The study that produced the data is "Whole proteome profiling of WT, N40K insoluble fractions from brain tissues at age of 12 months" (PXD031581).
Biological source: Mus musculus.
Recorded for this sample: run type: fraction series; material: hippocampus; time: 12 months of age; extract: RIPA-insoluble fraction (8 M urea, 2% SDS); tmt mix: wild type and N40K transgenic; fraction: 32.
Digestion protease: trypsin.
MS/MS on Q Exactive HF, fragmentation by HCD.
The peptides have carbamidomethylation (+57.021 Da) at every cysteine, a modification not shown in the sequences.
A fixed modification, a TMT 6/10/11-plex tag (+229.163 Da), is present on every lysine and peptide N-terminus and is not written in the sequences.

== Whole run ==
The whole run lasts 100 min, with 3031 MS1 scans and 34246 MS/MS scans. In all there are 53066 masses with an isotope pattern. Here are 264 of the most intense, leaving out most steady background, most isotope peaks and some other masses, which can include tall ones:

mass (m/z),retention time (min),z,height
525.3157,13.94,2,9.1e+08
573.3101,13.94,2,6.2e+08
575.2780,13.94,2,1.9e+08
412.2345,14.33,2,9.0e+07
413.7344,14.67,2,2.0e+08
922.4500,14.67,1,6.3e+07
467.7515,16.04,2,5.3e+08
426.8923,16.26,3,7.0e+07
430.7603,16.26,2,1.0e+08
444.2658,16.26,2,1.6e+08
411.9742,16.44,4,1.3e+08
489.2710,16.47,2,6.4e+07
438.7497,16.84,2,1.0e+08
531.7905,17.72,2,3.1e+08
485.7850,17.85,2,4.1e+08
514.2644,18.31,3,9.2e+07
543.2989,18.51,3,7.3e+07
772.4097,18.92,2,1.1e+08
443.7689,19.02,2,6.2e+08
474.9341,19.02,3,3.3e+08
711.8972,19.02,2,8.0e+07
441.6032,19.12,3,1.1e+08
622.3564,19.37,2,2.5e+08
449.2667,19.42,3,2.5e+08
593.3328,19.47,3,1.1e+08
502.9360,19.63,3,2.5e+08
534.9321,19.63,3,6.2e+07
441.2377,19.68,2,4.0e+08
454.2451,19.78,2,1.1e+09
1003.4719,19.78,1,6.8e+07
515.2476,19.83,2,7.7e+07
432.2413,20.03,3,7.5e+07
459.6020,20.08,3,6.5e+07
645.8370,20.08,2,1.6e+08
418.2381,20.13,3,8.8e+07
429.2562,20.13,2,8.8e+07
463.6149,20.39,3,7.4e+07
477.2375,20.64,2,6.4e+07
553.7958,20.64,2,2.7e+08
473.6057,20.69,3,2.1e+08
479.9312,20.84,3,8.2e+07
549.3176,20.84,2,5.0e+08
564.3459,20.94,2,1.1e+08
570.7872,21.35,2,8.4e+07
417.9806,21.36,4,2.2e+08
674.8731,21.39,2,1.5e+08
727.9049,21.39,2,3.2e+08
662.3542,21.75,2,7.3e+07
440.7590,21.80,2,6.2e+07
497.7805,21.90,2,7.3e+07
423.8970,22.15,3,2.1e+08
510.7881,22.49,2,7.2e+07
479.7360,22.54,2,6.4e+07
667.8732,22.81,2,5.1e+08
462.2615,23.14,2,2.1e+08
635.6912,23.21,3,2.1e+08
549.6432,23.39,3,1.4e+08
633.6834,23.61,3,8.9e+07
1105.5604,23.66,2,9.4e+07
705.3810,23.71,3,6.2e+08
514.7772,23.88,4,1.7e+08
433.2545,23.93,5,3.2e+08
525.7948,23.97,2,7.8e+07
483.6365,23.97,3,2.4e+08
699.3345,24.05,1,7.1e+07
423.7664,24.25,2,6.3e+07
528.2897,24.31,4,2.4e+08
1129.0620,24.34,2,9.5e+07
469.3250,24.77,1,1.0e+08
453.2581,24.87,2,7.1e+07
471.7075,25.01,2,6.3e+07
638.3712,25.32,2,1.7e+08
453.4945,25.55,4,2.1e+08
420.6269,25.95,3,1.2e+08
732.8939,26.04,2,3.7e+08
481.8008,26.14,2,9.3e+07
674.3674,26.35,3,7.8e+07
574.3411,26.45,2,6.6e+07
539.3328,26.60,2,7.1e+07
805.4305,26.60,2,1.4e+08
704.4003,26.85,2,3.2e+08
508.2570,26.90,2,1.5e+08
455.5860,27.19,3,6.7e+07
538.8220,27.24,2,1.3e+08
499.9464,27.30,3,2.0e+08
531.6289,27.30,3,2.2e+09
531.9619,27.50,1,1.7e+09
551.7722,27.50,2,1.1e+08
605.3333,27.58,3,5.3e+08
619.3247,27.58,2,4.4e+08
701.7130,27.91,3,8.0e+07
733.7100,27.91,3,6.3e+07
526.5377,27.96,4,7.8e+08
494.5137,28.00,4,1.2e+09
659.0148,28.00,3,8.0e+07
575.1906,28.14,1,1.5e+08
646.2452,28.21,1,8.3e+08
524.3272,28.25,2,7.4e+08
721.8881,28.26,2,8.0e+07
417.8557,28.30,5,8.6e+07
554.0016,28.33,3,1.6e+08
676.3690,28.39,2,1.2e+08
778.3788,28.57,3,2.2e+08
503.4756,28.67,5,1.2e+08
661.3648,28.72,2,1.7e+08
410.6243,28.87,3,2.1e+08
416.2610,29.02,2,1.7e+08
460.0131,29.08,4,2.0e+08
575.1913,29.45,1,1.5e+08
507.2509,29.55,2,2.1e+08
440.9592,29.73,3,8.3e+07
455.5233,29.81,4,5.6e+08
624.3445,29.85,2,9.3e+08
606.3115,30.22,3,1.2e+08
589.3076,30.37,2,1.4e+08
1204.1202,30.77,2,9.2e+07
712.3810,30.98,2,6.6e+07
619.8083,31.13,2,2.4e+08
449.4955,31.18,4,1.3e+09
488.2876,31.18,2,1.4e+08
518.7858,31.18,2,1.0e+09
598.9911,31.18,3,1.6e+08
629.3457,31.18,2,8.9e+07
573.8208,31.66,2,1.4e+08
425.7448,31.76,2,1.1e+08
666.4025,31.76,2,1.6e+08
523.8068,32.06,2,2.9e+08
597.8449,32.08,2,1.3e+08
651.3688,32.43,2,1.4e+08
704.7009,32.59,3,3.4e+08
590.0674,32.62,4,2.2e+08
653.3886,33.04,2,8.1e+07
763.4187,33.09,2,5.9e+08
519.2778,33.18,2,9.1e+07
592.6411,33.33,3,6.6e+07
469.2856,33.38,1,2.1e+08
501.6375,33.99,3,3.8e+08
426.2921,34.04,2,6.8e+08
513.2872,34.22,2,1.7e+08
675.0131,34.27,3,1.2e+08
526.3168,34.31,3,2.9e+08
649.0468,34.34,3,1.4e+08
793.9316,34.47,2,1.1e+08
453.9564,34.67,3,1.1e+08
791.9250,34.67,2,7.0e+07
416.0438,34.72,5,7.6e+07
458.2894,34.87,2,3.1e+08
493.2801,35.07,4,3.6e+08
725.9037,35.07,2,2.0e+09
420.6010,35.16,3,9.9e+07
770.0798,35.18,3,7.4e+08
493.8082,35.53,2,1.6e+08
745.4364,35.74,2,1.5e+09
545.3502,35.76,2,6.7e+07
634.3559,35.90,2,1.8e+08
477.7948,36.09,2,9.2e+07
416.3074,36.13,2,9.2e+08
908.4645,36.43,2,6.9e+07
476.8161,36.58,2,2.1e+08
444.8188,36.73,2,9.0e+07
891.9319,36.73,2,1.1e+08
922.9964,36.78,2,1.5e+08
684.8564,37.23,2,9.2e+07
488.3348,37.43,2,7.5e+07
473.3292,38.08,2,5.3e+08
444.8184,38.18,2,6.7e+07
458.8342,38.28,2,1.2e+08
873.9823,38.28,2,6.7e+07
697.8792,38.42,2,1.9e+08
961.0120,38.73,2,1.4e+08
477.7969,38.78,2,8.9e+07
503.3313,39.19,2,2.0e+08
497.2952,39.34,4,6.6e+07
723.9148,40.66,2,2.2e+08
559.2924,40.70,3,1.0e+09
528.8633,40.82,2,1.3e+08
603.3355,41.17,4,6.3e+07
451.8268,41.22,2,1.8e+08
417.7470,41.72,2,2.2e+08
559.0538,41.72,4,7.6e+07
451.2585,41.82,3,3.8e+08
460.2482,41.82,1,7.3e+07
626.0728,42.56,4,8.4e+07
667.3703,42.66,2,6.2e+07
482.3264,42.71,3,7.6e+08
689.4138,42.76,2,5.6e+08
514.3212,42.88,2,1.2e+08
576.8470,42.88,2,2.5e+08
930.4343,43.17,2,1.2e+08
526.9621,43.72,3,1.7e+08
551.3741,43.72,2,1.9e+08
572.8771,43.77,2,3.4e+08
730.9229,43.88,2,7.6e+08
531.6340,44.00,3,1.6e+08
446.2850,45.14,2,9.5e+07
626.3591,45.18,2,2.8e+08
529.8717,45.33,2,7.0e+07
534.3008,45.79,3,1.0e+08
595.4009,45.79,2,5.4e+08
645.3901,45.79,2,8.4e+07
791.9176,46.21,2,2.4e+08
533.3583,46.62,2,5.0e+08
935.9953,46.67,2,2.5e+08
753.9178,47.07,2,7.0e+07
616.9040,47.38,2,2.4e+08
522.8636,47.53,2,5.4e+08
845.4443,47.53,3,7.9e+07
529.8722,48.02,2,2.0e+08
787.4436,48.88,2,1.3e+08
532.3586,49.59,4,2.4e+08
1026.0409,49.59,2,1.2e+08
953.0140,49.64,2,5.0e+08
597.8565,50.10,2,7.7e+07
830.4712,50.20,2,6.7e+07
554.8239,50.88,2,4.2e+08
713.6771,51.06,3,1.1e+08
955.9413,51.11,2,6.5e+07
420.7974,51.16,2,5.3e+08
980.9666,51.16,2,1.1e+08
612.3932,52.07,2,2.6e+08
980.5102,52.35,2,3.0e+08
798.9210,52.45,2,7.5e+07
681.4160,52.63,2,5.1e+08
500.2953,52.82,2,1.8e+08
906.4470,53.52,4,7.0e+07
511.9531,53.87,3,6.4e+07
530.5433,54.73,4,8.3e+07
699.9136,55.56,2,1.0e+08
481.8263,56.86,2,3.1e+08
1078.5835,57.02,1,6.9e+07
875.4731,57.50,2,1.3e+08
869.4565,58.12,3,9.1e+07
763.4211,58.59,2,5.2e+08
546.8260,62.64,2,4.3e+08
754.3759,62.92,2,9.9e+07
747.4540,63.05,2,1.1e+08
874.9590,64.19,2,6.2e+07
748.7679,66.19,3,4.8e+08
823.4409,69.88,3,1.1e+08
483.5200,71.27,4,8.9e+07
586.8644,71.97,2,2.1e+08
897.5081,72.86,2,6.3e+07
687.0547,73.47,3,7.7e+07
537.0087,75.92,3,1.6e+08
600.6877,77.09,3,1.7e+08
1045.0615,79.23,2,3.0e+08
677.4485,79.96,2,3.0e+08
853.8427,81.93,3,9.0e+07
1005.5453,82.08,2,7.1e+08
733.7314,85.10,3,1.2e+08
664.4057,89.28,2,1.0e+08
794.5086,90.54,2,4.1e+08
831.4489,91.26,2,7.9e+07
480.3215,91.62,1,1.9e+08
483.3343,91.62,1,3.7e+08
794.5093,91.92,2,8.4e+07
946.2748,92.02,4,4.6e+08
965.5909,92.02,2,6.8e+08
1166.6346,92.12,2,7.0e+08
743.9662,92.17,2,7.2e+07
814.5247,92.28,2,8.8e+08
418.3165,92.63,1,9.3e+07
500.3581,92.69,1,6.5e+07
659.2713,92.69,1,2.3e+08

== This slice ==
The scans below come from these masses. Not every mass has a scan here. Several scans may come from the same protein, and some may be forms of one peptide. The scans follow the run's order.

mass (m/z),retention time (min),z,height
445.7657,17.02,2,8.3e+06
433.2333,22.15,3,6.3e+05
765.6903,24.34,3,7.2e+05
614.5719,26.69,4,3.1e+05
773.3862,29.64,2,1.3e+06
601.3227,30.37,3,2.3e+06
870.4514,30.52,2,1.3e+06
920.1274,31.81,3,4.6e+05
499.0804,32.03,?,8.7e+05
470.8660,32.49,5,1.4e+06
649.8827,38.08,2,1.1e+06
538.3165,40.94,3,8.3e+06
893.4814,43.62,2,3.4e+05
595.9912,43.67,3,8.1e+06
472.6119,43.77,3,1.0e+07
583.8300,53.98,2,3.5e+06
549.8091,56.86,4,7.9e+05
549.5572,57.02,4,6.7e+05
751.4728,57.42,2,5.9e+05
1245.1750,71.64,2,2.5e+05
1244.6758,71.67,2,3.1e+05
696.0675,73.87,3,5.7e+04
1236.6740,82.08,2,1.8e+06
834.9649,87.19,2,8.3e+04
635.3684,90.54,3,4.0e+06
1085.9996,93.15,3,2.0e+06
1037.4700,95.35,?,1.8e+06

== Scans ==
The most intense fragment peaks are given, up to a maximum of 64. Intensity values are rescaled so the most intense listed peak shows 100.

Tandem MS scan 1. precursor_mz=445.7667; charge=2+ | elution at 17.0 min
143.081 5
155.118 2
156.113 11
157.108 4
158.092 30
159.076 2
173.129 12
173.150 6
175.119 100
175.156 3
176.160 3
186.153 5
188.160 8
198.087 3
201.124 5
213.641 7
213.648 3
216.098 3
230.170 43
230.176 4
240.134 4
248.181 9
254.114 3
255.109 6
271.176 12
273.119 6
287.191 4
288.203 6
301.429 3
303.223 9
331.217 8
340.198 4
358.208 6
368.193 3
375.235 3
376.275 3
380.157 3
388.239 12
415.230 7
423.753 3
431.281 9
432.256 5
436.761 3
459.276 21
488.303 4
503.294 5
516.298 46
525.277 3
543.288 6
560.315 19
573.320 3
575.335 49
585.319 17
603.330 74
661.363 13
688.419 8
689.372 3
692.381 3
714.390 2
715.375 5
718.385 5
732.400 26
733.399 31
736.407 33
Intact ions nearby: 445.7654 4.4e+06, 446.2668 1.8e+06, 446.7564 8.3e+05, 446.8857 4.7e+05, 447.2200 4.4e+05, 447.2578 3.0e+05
Peak labels: y1+ = 175.12, y2+ = 288.20, y3+ = 375.24, y4+ = 432.26, y5+ = 503.29, b1+ = 287.19, b2+ = 388.24, b3+ = 459.28, b4+ = 516.30, b5+ = 603.33, y1-H2O+ = 157.11, y1-NH3+ = 158.09, y2-NH3+ = 271.18, y3-NH3+ = 358.21, y4-NH3+ = 415.23, b5-H2O+ = 585.32, a3+ = 431.28, a4+ = 488.30, a5+ = 575.34, p-H2O++ = 436.76, int. SL-CO = 173.13, int. AGS-H2O = 198.09, int. SL = 201.12, int. AGS = 216.10, cleaved tag = 230.17
Best candidate: GTAGSLR (prob. 0.75)

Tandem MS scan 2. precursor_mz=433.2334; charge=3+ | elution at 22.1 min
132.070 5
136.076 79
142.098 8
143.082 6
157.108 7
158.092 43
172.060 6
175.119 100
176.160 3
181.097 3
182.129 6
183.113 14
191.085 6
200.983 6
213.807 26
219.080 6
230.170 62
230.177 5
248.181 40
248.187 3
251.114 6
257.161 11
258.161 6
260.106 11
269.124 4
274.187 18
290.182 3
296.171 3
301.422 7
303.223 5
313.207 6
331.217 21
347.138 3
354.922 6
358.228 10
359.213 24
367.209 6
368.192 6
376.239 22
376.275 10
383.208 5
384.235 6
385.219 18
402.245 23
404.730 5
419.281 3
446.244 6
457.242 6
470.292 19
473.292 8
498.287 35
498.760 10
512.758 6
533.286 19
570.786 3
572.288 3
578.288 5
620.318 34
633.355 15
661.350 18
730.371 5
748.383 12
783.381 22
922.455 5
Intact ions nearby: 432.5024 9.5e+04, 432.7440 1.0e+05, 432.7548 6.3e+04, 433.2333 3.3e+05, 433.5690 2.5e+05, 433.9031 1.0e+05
Peak labels: y1+ = 175.12, y2+ = 274.19, y3+ = 402.25, y4+ = 533.29, y5+ = 620.32, y6+ = 783.38, b1+ = 359.21, b2++ = 258.16, b4++ = 383.21, b6++ = 512.76, y1-H2O+ = 157.11, y1-NH3+ = 158.09, y2-NH3+ = 257.16, y3-H2O+ = 384.24, y3-NH3+ = 385.22, y7-NH3+ = 922.46, b2-NH3+ = 498.29, b3-NH3+ = 661.35, b4-NH3+ = 748.38, a1+ = 331.22, int. SM-CO = 191.09, int. SM = 219.08, int. MQ = 260.11, int. SMQ = 347.14, imm Y = 136.08, cleaved tag = 230.17
Best candidate: ERYSMQVR (prob. 0.99)
Source protein: RAS protein activator like 2 (Rasal2, E9PW37)

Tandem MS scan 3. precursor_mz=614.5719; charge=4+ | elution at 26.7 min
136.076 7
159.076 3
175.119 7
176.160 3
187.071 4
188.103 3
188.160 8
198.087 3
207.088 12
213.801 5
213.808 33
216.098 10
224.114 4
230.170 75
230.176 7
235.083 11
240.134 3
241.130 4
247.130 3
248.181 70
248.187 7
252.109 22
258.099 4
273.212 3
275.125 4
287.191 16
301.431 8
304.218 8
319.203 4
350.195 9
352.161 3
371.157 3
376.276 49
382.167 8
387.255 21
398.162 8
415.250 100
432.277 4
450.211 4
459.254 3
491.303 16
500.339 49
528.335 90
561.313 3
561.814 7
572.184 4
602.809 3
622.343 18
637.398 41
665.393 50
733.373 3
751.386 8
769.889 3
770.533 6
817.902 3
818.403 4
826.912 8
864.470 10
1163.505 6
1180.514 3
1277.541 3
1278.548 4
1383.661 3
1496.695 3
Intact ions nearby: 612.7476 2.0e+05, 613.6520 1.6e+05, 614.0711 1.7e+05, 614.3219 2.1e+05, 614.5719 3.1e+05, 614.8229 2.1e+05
Peak labels: y1+ = 376.28, y2+ = 491.30, y3+ = 622.34, y4+ = 751.39, y5+ = 864.47, y7++ = 561.31, b1+ = 287.19, b2+ = 415.25, b3+ = 528.34, b4+ = 665.39, y4-H2O+ = 733.37, y12-NH3++ = 817.90, a2+ = 387.26, a3+ = 500.34, a4+ = 637.40, int. TG = 159.08, int. GE = 187.07, int. NT-CO = 188.10, int. NT-H2O = 198.09, int. NT = 216.10, int. HN-CO = 224.11, int. HH-CO = 247.13, int. HN = 252.11, int. HH = 275.13, cleaved tag = 230.17, y7++ iso1 = 561.81, y12-NH3++ iso1 = 818.40
Best candidate: GQLHHNTGEETRLEMDK via the M+2 peak (prob. 0.70) or GQLHHN(deam)TGEETRLEMDK via the M+1 peak (prob. 0.25)
Either deamidation, or the instrument picked a heavier isotope.
Source protein: Alkaline phosphatase, tissue-nonspecific isozyme (Alpl, P09242)

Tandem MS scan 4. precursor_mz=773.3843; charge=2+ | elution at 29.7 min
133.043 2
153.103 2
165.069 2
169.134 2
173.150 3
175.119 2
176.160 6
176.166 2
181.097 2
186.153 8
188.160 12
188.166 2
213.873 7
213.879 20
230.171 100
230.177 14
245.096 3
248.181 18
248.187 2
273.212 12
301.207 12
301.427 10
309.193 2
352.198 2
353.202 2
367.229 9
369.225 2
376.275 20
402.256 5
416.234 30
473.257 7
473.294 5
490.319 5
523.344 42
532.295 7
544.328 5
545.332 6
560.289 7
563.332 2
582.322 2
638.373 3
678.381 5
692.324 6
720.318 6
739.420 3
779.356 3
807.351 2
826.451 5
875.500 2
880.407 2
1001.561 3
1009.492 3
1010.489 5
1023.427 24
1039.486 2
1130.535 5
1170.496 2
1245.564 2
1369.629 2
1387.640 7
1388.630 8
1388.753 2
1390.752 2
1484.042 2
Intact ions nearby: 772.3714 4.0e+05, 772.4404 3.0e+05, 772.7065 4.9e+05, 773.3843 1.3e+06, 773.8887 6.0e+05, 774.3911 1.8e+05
Peak labels: y1+ = 376.28, y2+ = 523.34, y3+ = 638.37, y4+ = 739.42, y5+ = 826.45, y8+ = 1130.54, y9+ = 1245.56, b1+ = 301.21, b2+ = 416.23, b3+ = 473.26, b4+ = 560.29, b5+ = 720.32, b6+ = 807.35, b8+ = 1023.43, b9+ = 1170.50, a1+ = 273.21, a4+ = 532.30, a5+ = 692.32, a6+ = 779.36, imm C(cam) = 133.04, cleaved tag = 230.17
Best candidate: ADGSCSTDFK (prob. 0.99)
Source protein: Inositol-trisphosphate 3-kinase A (Itpka, Q8R071)

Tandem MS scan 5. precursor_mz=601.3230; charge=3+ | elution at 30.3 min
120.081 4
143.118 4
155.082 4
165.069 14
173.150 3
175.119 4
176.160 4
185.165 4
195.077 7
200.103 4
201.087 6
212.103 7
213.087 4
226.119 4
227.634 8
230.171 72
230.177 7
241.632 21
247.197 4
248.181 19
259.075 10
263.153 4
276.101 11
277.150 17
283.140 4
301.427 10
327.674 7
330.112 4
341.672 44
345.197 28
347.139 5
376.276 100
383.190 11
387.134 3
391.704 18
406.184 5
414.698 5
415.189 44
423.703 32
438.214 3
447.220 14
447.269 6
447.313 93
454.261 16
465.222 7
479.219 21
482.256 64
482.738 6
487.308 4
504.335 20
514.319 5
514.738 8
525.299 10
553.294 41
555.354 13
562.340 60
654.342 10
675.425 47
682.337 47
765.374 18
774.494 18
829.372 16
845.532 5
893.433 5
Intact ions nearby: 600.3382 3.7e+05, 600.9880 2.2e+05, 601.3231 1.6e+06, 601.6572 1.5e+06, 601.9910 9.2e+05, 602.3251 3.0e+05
Peak labels: y1+ = 376.28, y2+ = 447.31, y3+ = 562.34, y4+ = 675.43, y5+ = 774.49, y6+ = 845.53, b1+ = 345.20, b2+ = 482.26, b2++ = 241.63, b3+ = 553.29, b3++ = 277.15, b4+ = 682.34, b4++ = 341.67, b5+ = 829.37, b5++ = 415.19, b6++ = 479.22, b7++ = 514.74, b5-CH4SO+ = 765.37, b5-H2O++ = 406.18, b6-CH4SO+ = 893.43, a2+ = 454.26, a3+ = 525.30, a4+ = 654.34, int. QA = 200.10, int. AE = 201.09, int. M(ox)Q = 276.10, int. M(ox)QA = 347.14, cleaved tag = 230.17
Best candidate: DHAEM(ox)QAVIDAK (prob. 0.99)
Source protein: RAS protein activator like 2 (Rasal2, E9PW37)

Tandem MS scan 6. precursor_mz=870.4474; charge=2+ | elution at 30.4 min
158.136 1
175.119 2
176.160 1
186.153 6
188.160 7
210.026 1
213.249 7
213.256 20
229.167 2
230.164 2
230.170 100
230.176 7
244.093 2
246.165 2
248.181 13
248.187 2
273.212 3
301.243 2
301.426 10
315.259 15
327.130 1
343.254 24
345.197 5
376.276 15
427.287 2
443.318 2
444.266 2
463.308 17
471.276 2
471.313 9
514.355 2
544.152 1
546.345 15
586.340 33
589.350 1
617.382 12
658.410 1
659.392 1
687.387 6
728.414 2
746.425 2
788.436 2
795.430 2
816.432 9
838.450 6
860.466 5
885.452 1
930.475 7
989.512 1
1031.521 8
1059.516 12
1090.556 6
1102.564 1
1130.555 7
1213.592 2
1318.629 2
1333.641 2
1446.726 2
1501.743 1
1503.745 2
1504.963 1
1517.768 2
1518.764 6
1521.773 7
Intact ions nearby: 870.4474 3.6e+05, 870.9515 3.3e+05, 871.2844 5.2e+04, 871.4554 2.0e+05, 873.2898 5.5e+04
Peak labels: y1+ = 376.28, y2+ = 463.31, b1+ = 343.25, b2+ = 471.31, b3+ = 586.34, b4+ = 687.39, b5+ = 816.43, b6+ = 930.48, b7+ = 1059.52, b8+ = 1130.56, y3-CH4SO+ = 546.35, y4-CH4SO+ = 617.38, y5-CH4SO+ = 746.43, y6-CH4SO+ = 860.47, y7-CH4SO+ = 989.51, y8-CH4SO+ = 1090.56, y10-CH4SO+ = 1333.64, b9-CH4SO+ = 1213.59, a1+ = 315.26, a2+ = 443.32, a4+ = 659.39, a5+ = 788.44, a7+ = 1031.52, a8+ = 1102.56, p-CH4SO++ = 838.45, cleaved tag = 230.17
Best candidate: LQDTENEAM(ox)SK (prob. 0.99)
Source protein: Formin-like protein 2 (Fmnl2, A2APV2)

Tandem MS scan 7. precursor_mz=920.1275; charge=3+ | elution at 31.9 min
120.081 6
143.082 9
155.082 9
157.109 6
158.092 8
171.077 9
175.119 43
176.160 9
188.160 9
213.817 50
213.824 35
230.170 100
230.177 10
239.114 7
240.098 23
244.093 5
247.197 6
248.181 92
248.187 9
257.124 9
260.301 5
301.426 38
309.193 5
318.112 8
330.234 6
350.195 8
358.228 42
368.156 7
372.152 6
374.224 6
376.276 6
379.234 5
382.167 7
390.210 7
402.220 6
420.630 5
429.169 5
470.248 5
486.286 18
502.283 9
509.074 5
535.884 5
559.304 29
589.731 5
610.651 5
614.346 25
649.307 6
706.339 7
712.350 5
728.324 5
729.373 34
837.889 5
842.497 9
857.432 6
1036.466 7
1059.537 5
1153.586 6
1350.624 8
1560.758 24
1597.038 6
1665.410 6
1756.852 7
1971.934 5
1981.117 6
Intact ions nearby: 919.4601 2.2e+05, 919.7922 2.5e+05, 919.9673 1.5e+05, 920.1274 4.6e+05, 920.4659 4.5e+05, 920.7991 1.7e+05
Peak labels: y1+ = 175.12, y3+ = 390.21, y5+ = 649.31, y8+ = 1036.47, y11+ = 1350.62, y13+ = 1560.76, b1+ = 358.23, b2+ = 486.29, b3+ = 614.35, b4+ = 729.37, b5+ = 857.43, y1-H2O+ = 157.11, y1-NH3+ = 158.09, y6-NH3++ = 382.17, y15-NH3+ = 1756.85, b4-NH3+ = 712.35, a1+ = 330.23, int. QQD = 372.15, int. DQQG = 429.17, int. QQGR = 470.25, cleaved tag = 230.17
Best candidate: QQQDQQGRPLSVQQQMMQQSR (prob. 0.99)
Source protein: Trinucleotide repeat-containing gene 6A protein (Tnrc6a, Q3UHK8)

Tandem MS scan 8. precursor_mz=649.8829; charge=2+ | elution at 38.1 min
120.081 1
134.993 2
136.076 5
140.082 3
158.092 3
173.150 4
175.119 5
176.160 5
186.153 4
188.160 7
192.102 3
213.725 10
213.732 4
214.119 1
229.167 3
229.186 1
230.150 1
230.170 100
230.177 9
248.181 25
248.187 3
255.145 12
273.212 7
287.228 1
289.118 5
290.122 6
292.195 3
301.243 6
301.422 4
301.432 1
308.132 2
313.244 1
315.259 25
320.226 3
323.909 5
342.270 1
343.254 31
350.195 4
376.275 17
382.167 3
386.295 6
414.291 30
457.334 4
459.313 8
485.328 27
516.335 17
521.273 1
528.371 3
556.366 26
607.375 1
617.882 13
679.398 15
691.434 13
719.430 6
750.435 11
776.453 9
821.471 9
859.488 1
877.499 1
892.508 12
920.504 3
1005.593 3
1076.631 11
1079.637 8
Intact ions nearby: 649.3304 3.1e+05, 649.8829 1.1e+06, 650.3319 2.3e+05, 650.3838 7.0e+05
Peak labels: y1+ = 376.28, b1+ = 343.25, b2+ = 414.29, b3+ = 485.33, b4+ = 556.37, b5+ = 719.43, b6+ = 776.45, y2-CH4SO+ = 459.31, y3-CH4SO+ = 516.34, y4-CH4SO+ = 679.40, y5-CH4SO+ = 750.44, y6-CH4SO+ = 821.47, y7-CH4SO+ = 892.51, b7-CH4SO+ = 859.49, a1+ = 315.26, a2+ = 386.30, a3+ = 457.33, a4+ = 528.37, a5+ = 691.43, p-CH4SO++ = 617.88, int. AAA = 214.12, imm Y = 136.08, cleaved tag = 230.17
Best candidate: LAAAYGM(ox)K (prob. 0.99)
Source protein: Ras-related protein Rab-39B (Rab39b, Q8BHC1)

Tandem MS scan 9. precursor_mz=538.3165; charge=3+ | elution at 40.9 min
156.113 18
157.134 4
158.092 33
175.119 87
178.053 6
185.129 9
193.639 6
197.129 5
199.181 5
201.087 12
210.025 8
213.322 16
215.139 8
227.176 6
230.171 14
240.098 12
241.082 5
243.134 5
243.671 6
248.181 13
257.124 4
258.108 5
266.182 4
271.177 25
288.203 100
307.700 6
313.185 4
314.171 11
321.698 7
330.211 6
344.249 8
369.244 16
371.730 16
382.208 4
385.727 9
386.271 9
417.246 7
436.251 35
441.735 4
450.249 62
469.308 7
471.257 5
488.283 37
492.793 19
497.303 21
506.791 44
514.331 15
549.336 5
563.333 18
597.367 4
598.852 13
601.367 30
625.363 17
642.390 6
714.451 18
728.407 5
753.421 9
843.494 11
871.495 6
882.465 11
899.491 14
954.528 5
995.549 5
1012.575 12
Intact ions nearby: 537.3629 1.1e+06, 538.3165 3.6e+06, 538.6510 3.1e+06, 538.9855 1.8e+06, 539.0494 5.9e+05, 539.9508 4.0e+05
Peak labels: y1+ = 175.12, y2+ = 288.20, y3+ = 417.25, y4+ = 488.28, y5+ = 601.37, y6+ = 714.45, y7+ = 843.49, b1+ = 386.27, b1++ = 193.64, b2+ = 514.33, b3+ = 642.39, b3++ = 321.70, b4++ = 385.73, b5+ = 899.49, b5++ = 450.25, b6+ = 1012.58, b6++ = 506.79, b7++ = 563.33, b8++ = 598.85, y1-NH3+ = 158.09, y2-NH3+ = 271.18, y4-NH3+ = 471.26, y8-NH3+ = 954.53, b2-NH3+ = 497.30, b3-NH3+ = 625.36, b3-NH3++ = 313.19, b4-NH3+ = 753.42, b5-NH3+ = 882.47, b5-NH3++ = 441.74, b6-NH3+ = 995.55, a5+ = 871.50, int. IA-CO = 157.13, int. IA = 185.13, int. LI-CO = 199.18, int. AE = 201.09, int. EL-CO = 215.14, int. LI = 227.18, int. QE-H2O = 240.10, int. EL = 243.13, int. QQ = 257.12, int. QE = 258.11, int. IAE = 314.17, cleaved tag = 230.17
Best candidate: RQQQELIAELR (prob. 0.99)
Source protein: Formin-like protein 2 (Fmnl2, A2APV2)

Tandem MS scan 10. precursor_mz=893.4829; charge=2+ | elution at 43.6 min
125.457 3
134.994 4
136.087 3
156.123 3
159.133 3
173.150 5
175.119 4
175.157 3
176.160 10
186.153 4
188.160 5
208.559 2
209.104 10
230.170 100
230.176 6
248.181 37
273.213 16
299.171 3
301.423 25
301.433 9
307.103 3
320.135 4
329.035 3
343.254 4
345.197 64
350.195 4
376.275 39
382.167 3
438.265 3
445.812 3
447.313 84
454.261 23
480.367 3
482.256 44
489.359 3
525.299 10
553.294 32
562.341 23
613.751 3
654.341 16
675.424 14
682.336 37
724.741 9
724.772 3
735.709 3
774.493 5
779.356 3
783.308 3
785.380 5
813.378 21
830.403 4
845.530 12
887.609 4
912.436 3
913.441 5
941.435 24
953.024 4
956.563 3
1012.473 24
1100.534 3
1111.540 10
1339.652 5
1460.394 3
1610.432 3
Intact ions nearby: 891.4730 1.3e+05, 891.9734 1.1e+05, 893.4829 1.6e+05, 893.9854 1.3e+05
Compared with scan 5, the neutral mass is about 16.00 Da lighter. The peaks in common include scan 5's b3+, b4+, y1+, y2+, y3+, y4+, y5+ and y6+. Moved by the same mass: scan 5's b5+ to 813.38.
Peak labels: y1+ = 376.28, y2+ = 447.31, y3+ = 562.34, y4+ = 675.42, y5+ = 774.49, y6+ = 845.53, b1+ = 345.20, b2+ = 482.26, b3+ = 553.29, b4+ = 682.34, b5+ = 813.38, b6+ = 941.44, b7+ = 1012.47, b8+ = 1111.54, b10+ = 1339.65, y7-NH3+ = 956.56, a2+ = 454.26, a3+ = 525.30, a4+ = 654.34, a5+ = 785.38, a6+ = 913.44, int. HA = 209.10, int. QAV = 299.17, cleaved tag = 230.17
Best candidate: DHAEMQAVIDAK (prob. 0.99)
Source protein: RAS protein activator like 2 (Rasal2, E9PW37)

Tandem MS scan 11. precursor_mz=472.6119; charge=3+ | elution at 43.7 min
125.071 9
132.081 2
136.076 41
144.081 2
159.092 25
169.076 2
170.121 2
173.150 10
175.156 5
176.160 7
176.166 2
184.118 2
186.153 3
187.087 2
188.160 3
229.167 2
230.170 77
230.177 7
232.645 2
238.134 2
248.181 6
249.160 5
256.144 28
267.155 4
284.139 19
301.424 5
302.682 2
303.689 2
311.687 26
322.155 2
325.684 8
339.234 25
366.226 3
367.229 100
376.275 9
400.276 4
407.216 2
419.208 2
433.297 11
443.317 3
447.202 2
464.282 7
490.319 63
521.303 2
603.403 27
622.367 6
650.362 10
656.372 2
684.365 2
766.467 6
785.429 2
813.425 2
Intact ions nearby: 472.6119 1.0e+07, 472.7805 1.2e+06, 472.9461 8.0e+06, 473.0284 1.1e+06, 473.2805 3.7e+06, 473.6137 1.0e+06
Peak labels: y1+ = 376.28, y2+ = 433.30, y3+ = 490.32, y4+ = 603.40, y5+ = 766.47, b1+ = 367.23, b1++ = 184.12, b2+ = 464.28, b2++ = 232.65, b3+ = 650.36, b3++ = 325.68, b4+ = 813.43, b4++ = 407.22, a1+ = 339.23, a3+ = 622.37, a4+ = 785.43, int. PW-CO = 256.14, int. PW = 284.14, int. PWY = 447.20, imm Y = 136.08, imm W = 159.09, cleaved tag = 230.17
Best candidate: HPWYLGGK (prob. 0.99)
Source protein: Serine/threonine-protein kinase BRSK1 (Brsk1, Q5RJI5)

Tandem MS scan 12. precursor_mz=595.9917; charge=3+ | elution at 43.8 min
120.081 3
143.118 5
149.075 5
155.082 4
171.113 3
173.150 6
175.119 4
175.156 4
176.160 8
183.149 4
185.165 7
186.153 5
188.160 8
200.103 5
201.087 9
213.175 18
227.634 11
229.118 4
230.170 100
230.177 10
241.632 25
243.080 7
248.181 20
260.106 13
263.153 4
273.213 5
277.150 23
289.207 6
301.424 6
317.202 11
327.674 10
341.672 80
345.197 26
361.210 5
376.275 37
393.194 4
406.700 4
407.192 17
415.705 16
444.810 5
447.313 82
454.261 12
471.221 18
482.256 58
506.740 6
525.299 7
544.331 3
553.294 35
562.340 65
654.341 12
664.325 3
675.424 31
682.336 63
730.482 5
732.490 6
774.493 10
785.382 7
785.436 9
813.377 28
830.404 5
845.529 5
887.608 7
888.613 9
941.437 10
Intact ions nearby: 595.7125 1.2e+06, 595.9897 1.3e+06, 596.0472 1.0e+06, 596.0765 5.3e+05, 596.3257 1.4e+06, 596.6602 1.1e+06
Same neutral mass as scan 10, at another charge and at about the same time. Shared peaks include scan 10's b5+, b6+, y1+, y2+, y3+, y4+, y5+ and y6+.
Peak labels: y1+ = 376.28, y2+ = 447.31, y3+ = 562.34, y4+ = 675.42, y5+ = 774.49, y6+ = 845.53, b1+ = 345.20, b2+ = 482.26, b2++ = 241.63, b3+ = 553.29, b3++ = 277.15, b4+ = 682.34, b4++ = 341.67, b5+ = 813.38, b5++ = 407.19, b6+ = 941.44, b6++ = 471.22, b7++ = 506.74, y3-H2O+ = 544.33, b4-H2O+ = 664.33, a1+ = 317.20, a2+ = 454.26, a3+ = 525.30, a4+ = 654.34, a5+ = 785.38, int. AV-CO = 143.12, int. AV = 171.11, int. QA = 200.10, int. AE = 201.09, int. ID = 229.12, int. MQ = 260.11, cleaved tag = 230.17
Best candidate: DHAEMQAVIDAK (prob. 0.99)
Source protein: RAS protein activator like 2 (Rasal2, E9PW37)

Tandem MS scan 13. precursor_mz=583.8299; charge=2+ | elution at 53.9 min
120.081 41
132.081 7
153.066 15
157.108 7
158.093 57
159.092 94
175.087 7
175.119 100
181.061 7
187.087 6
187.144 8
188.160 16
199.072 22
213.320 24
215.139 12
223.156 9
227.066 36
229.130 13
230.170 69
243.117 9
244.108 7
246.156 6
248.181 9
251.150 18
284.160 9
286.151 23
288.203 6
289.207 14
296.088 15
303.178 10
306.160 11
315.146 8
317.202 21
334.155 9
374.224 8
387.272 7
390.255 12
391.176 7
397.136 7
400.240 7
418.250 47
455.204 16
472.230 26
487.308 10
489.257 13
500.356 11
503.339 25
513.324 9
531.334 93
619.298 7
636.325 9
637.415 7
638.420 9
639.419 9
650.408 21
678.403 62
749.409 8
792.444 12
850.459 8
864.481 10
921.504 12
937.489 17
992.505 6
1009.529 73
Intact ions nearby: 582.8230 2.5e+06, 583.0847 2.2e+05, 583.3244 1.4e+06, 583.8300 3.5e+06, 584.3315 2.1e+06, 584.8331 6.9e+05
Peak labels: y1+ = 175.12, y2+ = 246.16, y3+ = 303.18, y4+ = 489.26, y5+ = 636.33, y6+ = 749.41, y7+ = 850.46, b1+ = 317.20, b2+ = 418.25, b3+ = 531.33, b4+ = 678.40, b5+ = 864.48, b6+ = 921.50, y1-H2O+ = 157.11, y1-NH3+ = 158.09, y2-NH3+ = 229.13, y3-NH3+ = 286.15, y4-NH3+ = 472.23, y5-NH3+ = 619.30, b2-H2O+ = 400.24, b3-H2O+ = 513.32, a1+ = 289.21, a2+ = 390.26, a3+ = 503.34, a4+ = 650.41, int. TL-CO = 187.14, int. TL = 215.14, int. WG = 244.11, int. FW-CO = 306.16, int. WGA = 315.15, int. FW = 334.16, int. FWG = 391.18, imm F = 120.08, imm W = 159.09, cleaved tag = 230.17
Best candidate: STLFWGAR (prob. 0.99)
Source protein: Gasdermin-A (Gsdma, Q9EST1) (or a close relative)

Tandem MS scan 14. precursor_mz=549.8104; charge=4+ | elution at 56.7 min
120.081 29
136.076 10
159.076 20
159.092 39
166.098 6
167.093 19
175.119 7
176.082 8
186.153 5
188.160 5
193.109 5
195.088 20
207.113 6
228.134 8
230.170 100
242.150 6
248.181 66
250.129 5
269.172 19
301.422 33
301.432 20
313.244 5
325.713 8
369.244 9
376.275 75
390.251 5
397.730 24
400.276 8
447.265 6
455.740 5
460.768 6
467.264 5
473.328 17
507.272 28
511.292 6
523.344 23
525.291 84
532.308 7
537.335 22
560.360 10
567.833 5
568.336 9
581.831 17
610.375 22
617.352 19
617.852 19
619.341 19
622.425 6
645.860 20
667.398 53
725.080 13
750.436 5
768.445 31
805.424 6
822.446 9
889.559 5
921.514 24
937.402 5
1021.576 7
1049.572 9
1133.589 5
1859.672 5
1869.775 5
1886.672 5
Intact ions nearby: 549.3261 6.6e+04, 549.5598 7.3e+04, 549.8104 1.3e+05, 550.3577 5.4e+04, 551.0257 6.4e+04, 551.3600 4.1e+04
Peak labels: y1+ = 376.28, y2+ = 523.34, y3+ = 610.38, y4+ = 667.40, y5+ = 768.45, b4+ = 822.45, b5+ = 921.51, b6+ = 1049.57, b6++ = 525.29, b7++ = 581.83, b8++ = 617.35, b9++ = 645.86, y5-H2O+ = 750.44, b2-NH3+ = 532.31, b3-NH3+ = 619.34, b4-NH3+ = 805.42, a6+ = 1021.58, int. TG = 159.08, int. GH-CO = 167.09, int. GH = 195.09, int. VQ = 228.13, int. QL = 242.15, imm F = 120.08, imm Y = 136.08, imm W = 159.09, cleaved tag = 230.17, b8++ iso1 = 617.85
Best candidate: RYSWVQLAGHTGSFK via the M+1 peak (prob. 0.99)
Source protein: Inositol-trisphosphate 3-kinase A (Itpka, Q8R071)

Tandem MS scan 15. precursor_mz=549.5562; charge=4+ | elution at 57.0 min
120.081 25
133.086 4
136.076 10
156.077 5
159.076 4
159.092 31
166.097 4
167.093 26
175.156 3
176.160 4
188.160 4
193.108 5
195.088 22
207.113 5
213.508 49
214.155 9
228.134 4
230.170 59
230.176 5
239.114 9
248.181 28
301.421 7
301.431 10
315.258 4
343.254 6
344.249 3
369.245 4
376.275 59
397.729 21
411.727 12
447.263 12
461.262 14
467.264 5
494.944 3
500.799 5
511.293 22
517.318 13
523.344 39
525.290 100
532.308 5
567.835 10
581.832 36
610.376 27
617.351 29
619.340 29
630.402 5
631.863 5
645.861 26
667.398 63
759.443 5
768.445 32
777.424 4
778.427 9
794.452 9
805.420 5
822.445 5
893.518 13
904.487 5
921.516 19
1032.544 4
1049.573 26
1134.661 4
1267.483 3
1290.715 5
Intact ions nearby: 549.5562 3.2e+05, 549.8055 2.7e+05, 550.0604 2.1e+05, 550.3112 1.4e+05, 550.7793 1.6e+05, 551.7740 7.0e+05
Peak labels: y1+ = 376.28, y2+ = 523.34, y3+ = 610.38, y4+ = 667.40, y5+ = 768.45, b4+ = 822.45, b4++ = 411.73, b5+ = 921.52, b5++ = 461.26, b6+ = 1049.57, b6++ = 525.29, b7++ = 581.83, b8++ = 617.35, b9+ = 1290.72, b9++ = 645.86, b2-NH3+ = 532.31, b3-NH3+ = 619.34, b4-NH3+ = 805.42, b5-NH3+ = 904.49, b6-NH3+ = 1032.54, a4+ = 794.45, a5+ = 893.52, int. TG = 159.08, int. GH-CO = 167.09, int. GH = 195.09, int. VQ = 228.13, int. HT = 239.11, imm F = 120.08, imm Y = 136.08, imm W = 159.09, cleaved tag = 230.17
Best candidate: RYSWVQLAGHTGSFK (prob. 0.90)
Source protein: Inositol-trisphosphate 3-kinase A (Itpka, Q8R071)

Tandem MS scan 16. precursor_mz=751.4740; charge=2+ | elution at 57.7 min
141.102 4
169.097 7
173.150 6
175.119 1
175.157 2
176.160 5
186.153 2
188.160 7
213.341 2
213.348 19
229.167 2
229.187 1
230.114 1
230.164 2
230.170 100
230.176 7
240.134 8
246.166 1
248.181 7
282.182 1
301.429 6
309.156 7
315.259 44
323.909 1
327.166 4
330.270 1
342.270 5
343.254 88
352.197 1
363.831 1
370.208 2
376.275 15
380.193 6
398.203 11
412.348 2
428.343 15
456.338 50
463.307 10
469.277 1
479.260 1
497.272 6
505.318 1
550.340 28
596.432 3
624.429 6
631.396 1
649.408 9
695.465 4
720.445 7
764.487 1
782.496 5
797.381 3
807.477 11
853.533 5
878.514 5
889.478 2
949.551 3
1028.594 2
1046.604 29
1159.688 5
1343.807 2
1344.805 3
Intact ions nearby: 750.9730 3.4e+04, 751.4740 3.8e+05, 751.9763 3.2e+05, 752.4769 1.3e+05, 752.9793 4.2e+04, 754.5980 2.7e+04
Peak labels: y1+ = 376.28, y2+ = 463.31, y3+ = 550.34, y4+ = 649.41, y5+ = 720.45, y6+ = 807.48, y7+ = 878.51, y8+ = 949.55, y9+ = 1046.60, y10+ = 1159.69, b1+ = 343.25, b2+ = 456.34, b4+ = 624.43, b5+ = 695.47, b6+ = 782.50, b7+ = 853.53, y4-H2O+ = 631.40, y9-H2O+ = 1028.59, b6-H2O+ = 764.49, a1+ = 315.26, a2+ = 428.34, a4+ = 596.43, int. PA-CO = 141.10, int. PA = 169.10, int. AAS = 230.11, int. PAA = 240.13, int. LPA = 282.18, int. PAAS = 327.17, int. PAASA = 398.20, int. PAASAV = 497.27, cleaved tag = 230.17
Best candidate: LLPAASAVSSK (prob. 0.99)
Source protein: Trinucleotide repeat-containing gene 6A protein (Tnrc6a, Q3UHK8)

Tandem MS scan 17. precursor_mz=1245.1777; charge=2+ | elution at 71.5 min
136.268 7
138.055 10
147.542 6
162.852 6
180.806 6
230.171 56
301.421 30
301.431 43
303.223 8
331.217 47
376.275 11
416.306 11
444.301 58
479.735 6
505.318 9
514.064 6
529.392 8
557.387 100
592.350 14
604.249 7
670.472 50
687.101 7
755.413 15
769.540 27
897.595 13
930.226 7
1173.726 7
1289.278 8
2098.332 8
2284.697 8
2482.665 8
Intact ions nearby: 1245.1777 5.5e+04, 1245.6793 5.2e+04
Peak labels: y1+ = 376.28, y2+ = 505.32, y3+ = 592.35, y4+ = 755.41, b1+ = 331.22, b2+ = 444.30, b3+ = 557.39, b4+ = 670.47, b5+ = 769.54, b6+ = 897.60, a1+ = 303.22, a2+ = 416.31, a3+ = 529.39, cleaved tag = 230.17
Best candidate: TLLLVQQASSQSM(ox)TYSEK via the M+1 peak (prob. 0.98)
Source protein: RAS protein activator like 2 (Rasal2, E9PW37)

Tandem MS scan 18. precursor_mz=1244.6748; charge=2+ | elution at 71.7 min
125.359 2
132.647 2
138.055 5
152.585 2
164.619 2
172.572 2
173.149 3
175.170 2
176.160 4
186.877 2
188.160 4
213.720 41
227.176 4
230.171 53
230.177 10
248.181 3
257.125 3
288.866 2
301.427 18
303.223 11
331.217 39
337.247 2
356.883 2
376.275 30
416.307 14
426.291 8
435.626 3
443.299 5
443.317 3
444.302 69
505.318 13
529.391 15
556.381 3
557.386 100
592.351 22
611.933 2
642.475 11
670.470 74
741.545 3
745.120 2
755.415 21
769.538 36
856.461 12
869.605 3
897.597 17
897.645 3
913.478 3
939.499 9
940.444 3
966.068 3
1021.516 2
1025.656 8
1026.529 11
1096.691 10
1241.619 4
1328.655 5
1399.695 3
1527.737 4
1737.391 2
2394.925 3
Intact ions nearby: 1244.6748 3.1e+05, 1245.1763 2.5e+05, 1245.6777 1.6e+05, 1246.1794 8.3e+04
Peak labels: y1+ = 376.28, y2+ = 505.32, y3+ = 592.35, y4+ = 755.42, y5+ = 856.46, b1+ = 331.22, b2+ = 444.30, b3+ = 557.39, b4+ = 670.47, b5+ = 769.54, b6+ = 897.60, b7+ = 1025.66, b8+ = 1096.69, y6-CH4SO+ = 939.50, y7-CH4SO+ = 1026.53, y9-CH4SO+ = 1241.62, y10-CH4SO+ = 1328.66, y11-CH4SO+ = 1399.70, b2-H2O+ = 426.29, a1+ = 303.22, a2+ = 416.31, a3+ = 529.39, a4+ = 642.48, a5+ = 741.55, a6+ = 869.61, int. LL = 227.18, int. QQ = 257.13, cleaved tag = 230.17
Best candidate: TLLLVQQASSQSM(ox)TYSEK (prob. 0.99)
Source protein: RAS protein activator like 2 (Rasal2, E9PW37)

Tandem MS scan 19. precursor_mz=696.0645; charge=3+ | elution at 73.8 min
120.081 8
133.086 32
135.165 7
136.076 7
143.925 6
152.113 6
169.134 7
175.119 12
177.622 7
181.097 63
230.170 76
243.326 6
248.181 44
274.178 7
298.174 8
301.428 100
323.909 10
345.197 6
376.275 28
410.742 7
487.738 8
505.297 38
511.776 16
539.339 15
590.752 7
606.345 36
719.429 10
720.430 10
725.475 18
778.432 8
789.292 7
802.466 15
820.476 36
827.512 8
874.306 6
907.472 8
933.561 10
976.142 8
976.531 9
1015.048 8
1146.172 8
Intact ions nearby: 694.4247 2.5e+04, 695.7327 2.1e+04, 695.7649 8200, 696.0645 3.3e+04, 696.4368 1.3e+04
Peak labels: y1+ = 376.28, y2+ = 539.34, b2+ = 505.30, b3+ = 606.35, b4+ = 719.43, b5+ = 820.48, b6+ = 933.56, y4-H2O+ = 778.43, y6-CH4SO+ = 976.53, b5-H2O+ = 802.47, imm F = 120.08, imm Y = 136.08, cleaved tag = 230.17
Best candidate: FQTITILPM(ox)EQYK (prob. 0.99)
Source protein: RAS protein activator like 2 (Rasal2, E9PW37)

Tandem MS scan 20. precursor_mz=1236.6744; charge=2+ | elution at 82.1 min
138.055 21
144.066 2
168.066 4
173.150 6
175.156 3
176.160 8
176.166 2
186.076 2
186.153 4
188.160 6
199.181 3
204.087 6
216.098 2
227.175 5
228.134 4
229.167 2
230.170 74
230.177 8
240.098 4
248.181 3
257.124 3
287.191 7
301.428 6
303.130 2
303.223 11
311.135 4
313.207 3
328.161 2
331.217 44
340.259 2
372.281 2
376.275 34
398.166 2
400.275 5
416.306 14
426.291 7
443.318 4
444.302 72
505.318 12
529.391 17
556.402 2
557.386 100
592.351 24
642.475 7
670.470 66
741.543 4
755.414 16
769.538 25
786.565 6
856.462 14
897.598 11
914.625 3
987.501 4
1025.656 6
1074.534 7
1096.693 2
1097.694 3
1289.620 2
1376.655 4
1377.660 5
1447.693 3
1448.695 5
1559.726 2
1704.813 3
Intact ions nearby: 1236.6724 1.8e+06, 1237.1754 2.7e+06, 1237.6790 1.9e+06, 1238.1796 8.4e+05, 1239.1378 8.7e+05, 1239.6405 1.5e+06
Relative to scan 18, the neutral mass is about 16.00 Da lighter. Shared peaks include that scan's b6+, b7+, b8+, y1+, y2+, y3+, y4+ and y5+.
Peak labels: y1+ = 376.28, y2+ = 505.32, y3+ = 592.35, y4+ = 755.41, y5+ = 856.46, y6+ = 987.50, y7+ = 1074.53, y9+ = 1289.62, y10+ = 1376.66, y11+ = 1447.69, b1+ = 331.22, b2+ = 444.30, b3+ = 557.39, b4+ = 670.47, b5+ = 769.54, b6+ = 897.60, b7+ = 1025.66, b8+ = 1096.69, b2-H2O+ = 426.29, a1+ = 303.22, a2+ = 416.31, a3+ = 529.39, a4+ = 642.48, a5+ = 741.54, int. LL-CO = 199.18, int. SQ = 216.10, int. LL = 227.18, int. VQ = 228.13, int. QQ = 257.12, int. SSQ = 303.13, int. QQA = 328.16, int. LLL = 340.26, cleaved tag = 230.17, b8+ iso1 = 1097.69, y10+ iso1 = 1377.66, y11+ iso1 = 1448.70
Best candidate: TLLLVQQASSQSMTYSEK (prob. 0.99)
Source protein: RAS protein activator like 2 (Rasal2, E9PW37)

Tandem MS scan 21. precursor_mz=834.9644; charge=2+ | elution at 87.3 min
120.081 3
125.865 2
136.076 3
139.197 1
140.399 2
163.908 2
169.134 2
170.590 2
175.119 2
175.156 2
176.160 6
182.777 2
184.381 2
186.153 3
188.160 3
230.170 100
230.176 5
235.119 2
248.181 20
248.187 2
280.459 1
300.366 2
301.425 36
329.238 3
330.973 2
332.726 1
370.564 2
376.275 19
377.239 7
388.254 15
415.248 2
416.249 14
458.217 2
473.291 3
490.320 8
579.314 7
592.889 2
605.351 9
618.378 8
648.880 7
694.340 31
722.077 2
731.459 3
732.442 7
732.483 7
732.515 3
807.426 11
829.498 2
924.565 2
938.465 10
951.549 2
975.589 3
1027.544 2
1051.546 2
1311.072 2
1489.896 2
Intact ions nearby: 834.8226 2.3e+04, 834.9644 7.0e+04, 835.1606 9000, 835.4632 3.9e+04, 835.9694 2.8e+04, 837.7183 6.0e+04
Peak labels: y1+ = 376.28, y2+ = 490.32, y3+ = 618.38, y4+ = 731.46, y6+ = 975.59, b1+ = 416.25, b2+ = 579.31, b3+ = 694.34, b4+ = 807.43, b5+ = 938.47, b6+ = 1051.55, y2-NH3+ = 473.29, a1+ = 388.25, imm Y = 136.08, cleaved tag = 230.17
Best candidate: WYDLMIQNK (prob. 0.99)
Source protein: Succinate-semialdehyde dehydrogenase, mitochondrial (Aldh5a1, Q8BWF0)

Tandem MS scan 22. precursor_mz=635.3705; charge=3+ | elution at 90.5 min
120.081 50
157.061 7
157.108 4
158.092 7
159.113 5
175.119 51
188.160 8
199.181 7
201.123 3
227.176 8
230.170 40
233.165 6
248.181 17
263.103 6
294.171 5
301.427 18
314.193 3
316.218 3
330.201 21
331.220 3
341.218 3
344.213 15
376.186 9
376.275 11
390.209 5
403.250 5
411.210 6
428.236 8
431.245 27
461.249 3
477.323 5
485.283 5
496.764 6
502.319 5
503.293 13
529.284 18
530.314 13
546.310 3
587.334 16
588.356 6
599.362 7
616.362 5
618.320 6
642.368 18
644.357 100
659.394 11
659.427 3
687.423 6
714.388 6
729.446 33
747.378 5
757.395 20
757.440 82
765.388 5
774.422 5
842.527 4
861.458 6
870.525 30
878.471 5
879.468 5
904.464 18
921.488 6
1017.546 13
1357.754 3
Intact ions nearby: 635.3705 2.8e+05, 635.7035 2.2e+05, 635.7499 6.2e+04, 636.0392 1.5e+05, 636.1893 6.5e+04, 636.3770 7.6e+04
Peak labels: y1+ = 175.12, y2+ = 331.22, y4+ = 546.31, y5+ = 659.39, y5++ = 330.20, y6+ = 774.42, y7+ = 921.49, y7++ = 461.25, b1+ = 344.21, b2+ = 431.25, b3+ = 530.31, b4+ = 587.33, b5+ = 644.36, b6+ = 757.44, b7+ = 870.53, y1-H2O+ = 157.11, y1-NH3+ = 158.09, y2-NH3+ = 314.19, y3-NH3+ = 428.24, y4-NH3+ = 529.28, y5-NH3+ = 642.37, y6-NH3+ = 757.40, y7-NH3+ = 904.46, y8-NH3+ = 1017.55, y12-NH3+ = 1357.75, a1+ = 316.22, a2+ = 403.25, a3+ = 502.32, a5+ = 616.36, a6+ = 729.45, a7+ = 842.53, int. LL-CO = 199.18, int. LL = 227.18, int. FD = 263.10, int. GGLL = 341.22, int. LFD = 376.19, int. ITNR = 485.28, imm F = 120.08, cleaved tag = 230.17
Best candidate: NSVGGLLLFDITNRR (prob. 0.99)
Source protein: Ras-related protein Rab-39B (Rab39b, Q8BHC1)

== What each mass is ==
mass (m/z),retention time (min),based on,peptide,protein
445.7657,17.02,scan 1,GTAGSLR (uncertain),-
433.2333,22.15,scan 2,ERYSMQVR,Rasal2
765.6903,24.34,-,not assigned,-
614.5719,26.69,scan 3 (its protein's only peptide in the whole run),GQLHHNTGEETRLEMDK via the M+2 peak (uncertain),Alpl (rests on one peptide)
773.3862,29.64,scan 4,ADGSCSTDFK,Itpka
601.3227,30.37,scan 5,DHAEM(ox)QAVIDAK,Rasal2
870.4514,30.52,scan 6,LQDTENEAM(ox)SK,Fmnl2
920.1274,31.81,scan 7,QQQDQQGRPLSVQQQMMQQSR,Tnrc6a
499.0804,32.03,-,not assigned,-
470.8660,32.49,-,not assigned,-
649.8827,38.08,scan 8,LAAAYGM(ox)K,Rab39b
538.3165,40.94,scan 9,RQQQELIAELR,Fmnl2
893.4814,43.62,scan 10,DHAEMQAVIDAK,Rasal2
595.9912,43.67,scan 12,DHAEMQAVIDAK,Rasal2
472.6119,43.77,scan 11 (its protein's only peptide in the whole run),HPWYLGGK,Brsk1 (rests on one peptide)
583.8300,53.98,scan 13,STLFWGAR,Gsdma (or a close relative)
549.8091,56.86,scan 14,RYSWVQLAGHTGSFK via the M+1 peak,Itpka
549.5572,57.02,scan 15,RYSWVQLAGHTGSFK,Itpka
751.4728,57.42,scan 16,LLPAASAVSSK,Tnrc6a
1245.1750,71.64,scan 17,TLLLVQQASSQSM(ox)TYSEK via the M+1 peak,Rasal2
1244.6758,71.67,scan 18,TLLLVQQASSQSM(ox)TYSEK,Rasal2
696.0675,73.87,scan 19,FQTITILPM(ox)EQYK,Rasal2
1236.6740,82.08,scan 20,TLLLVQQASSQSMTYSEK,Rasal2
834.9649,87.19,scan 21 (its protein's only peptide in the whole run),WYDLMIQNK,Aldh5a1 (rests on one peptide)
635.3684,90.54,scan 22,NSVGGLLLFDITNRR,Rab39b
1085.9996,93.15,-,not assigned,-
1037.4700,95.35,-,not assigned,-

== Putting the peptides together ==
- Scans 2, 5, 10, 12, 17, 18, 19 and 20: 4 peptides of RAS protein activator like 2 (Rasal2, E9PW37). These scans cover residues 437-449, 824-841, 1214-1225 and 1255-1262 of its 1286 residues.
- Scans 4, 14 and 15: 2 peptides of Inositol-trisphosphate 3-kinase A (Itpka, Q8R071). These scans cover residues 183-197 and 336-345 of its 459 residues.
- Scans 6 and 9: 2 peptides of Formin-like protein 2 (Fmnl2, A2APV2). These scans cover residues 409-419 and 1022-1032 of its 1086 residues.
- Scans 7 and 16: 2 peptides of Trinucleotide repeat-containing gene 6A protein (Tnrc6a, Q3UHK8). These scans cover residues 1027-1037 and 1374-1394 of its 1896 residues.
- Scans 8 and 22: 2 peptides of Ras-related protein Rab-39B (Rab39b, Q8BHC1). These scans cover residues 81-95 and 141-148 of its 213 residues.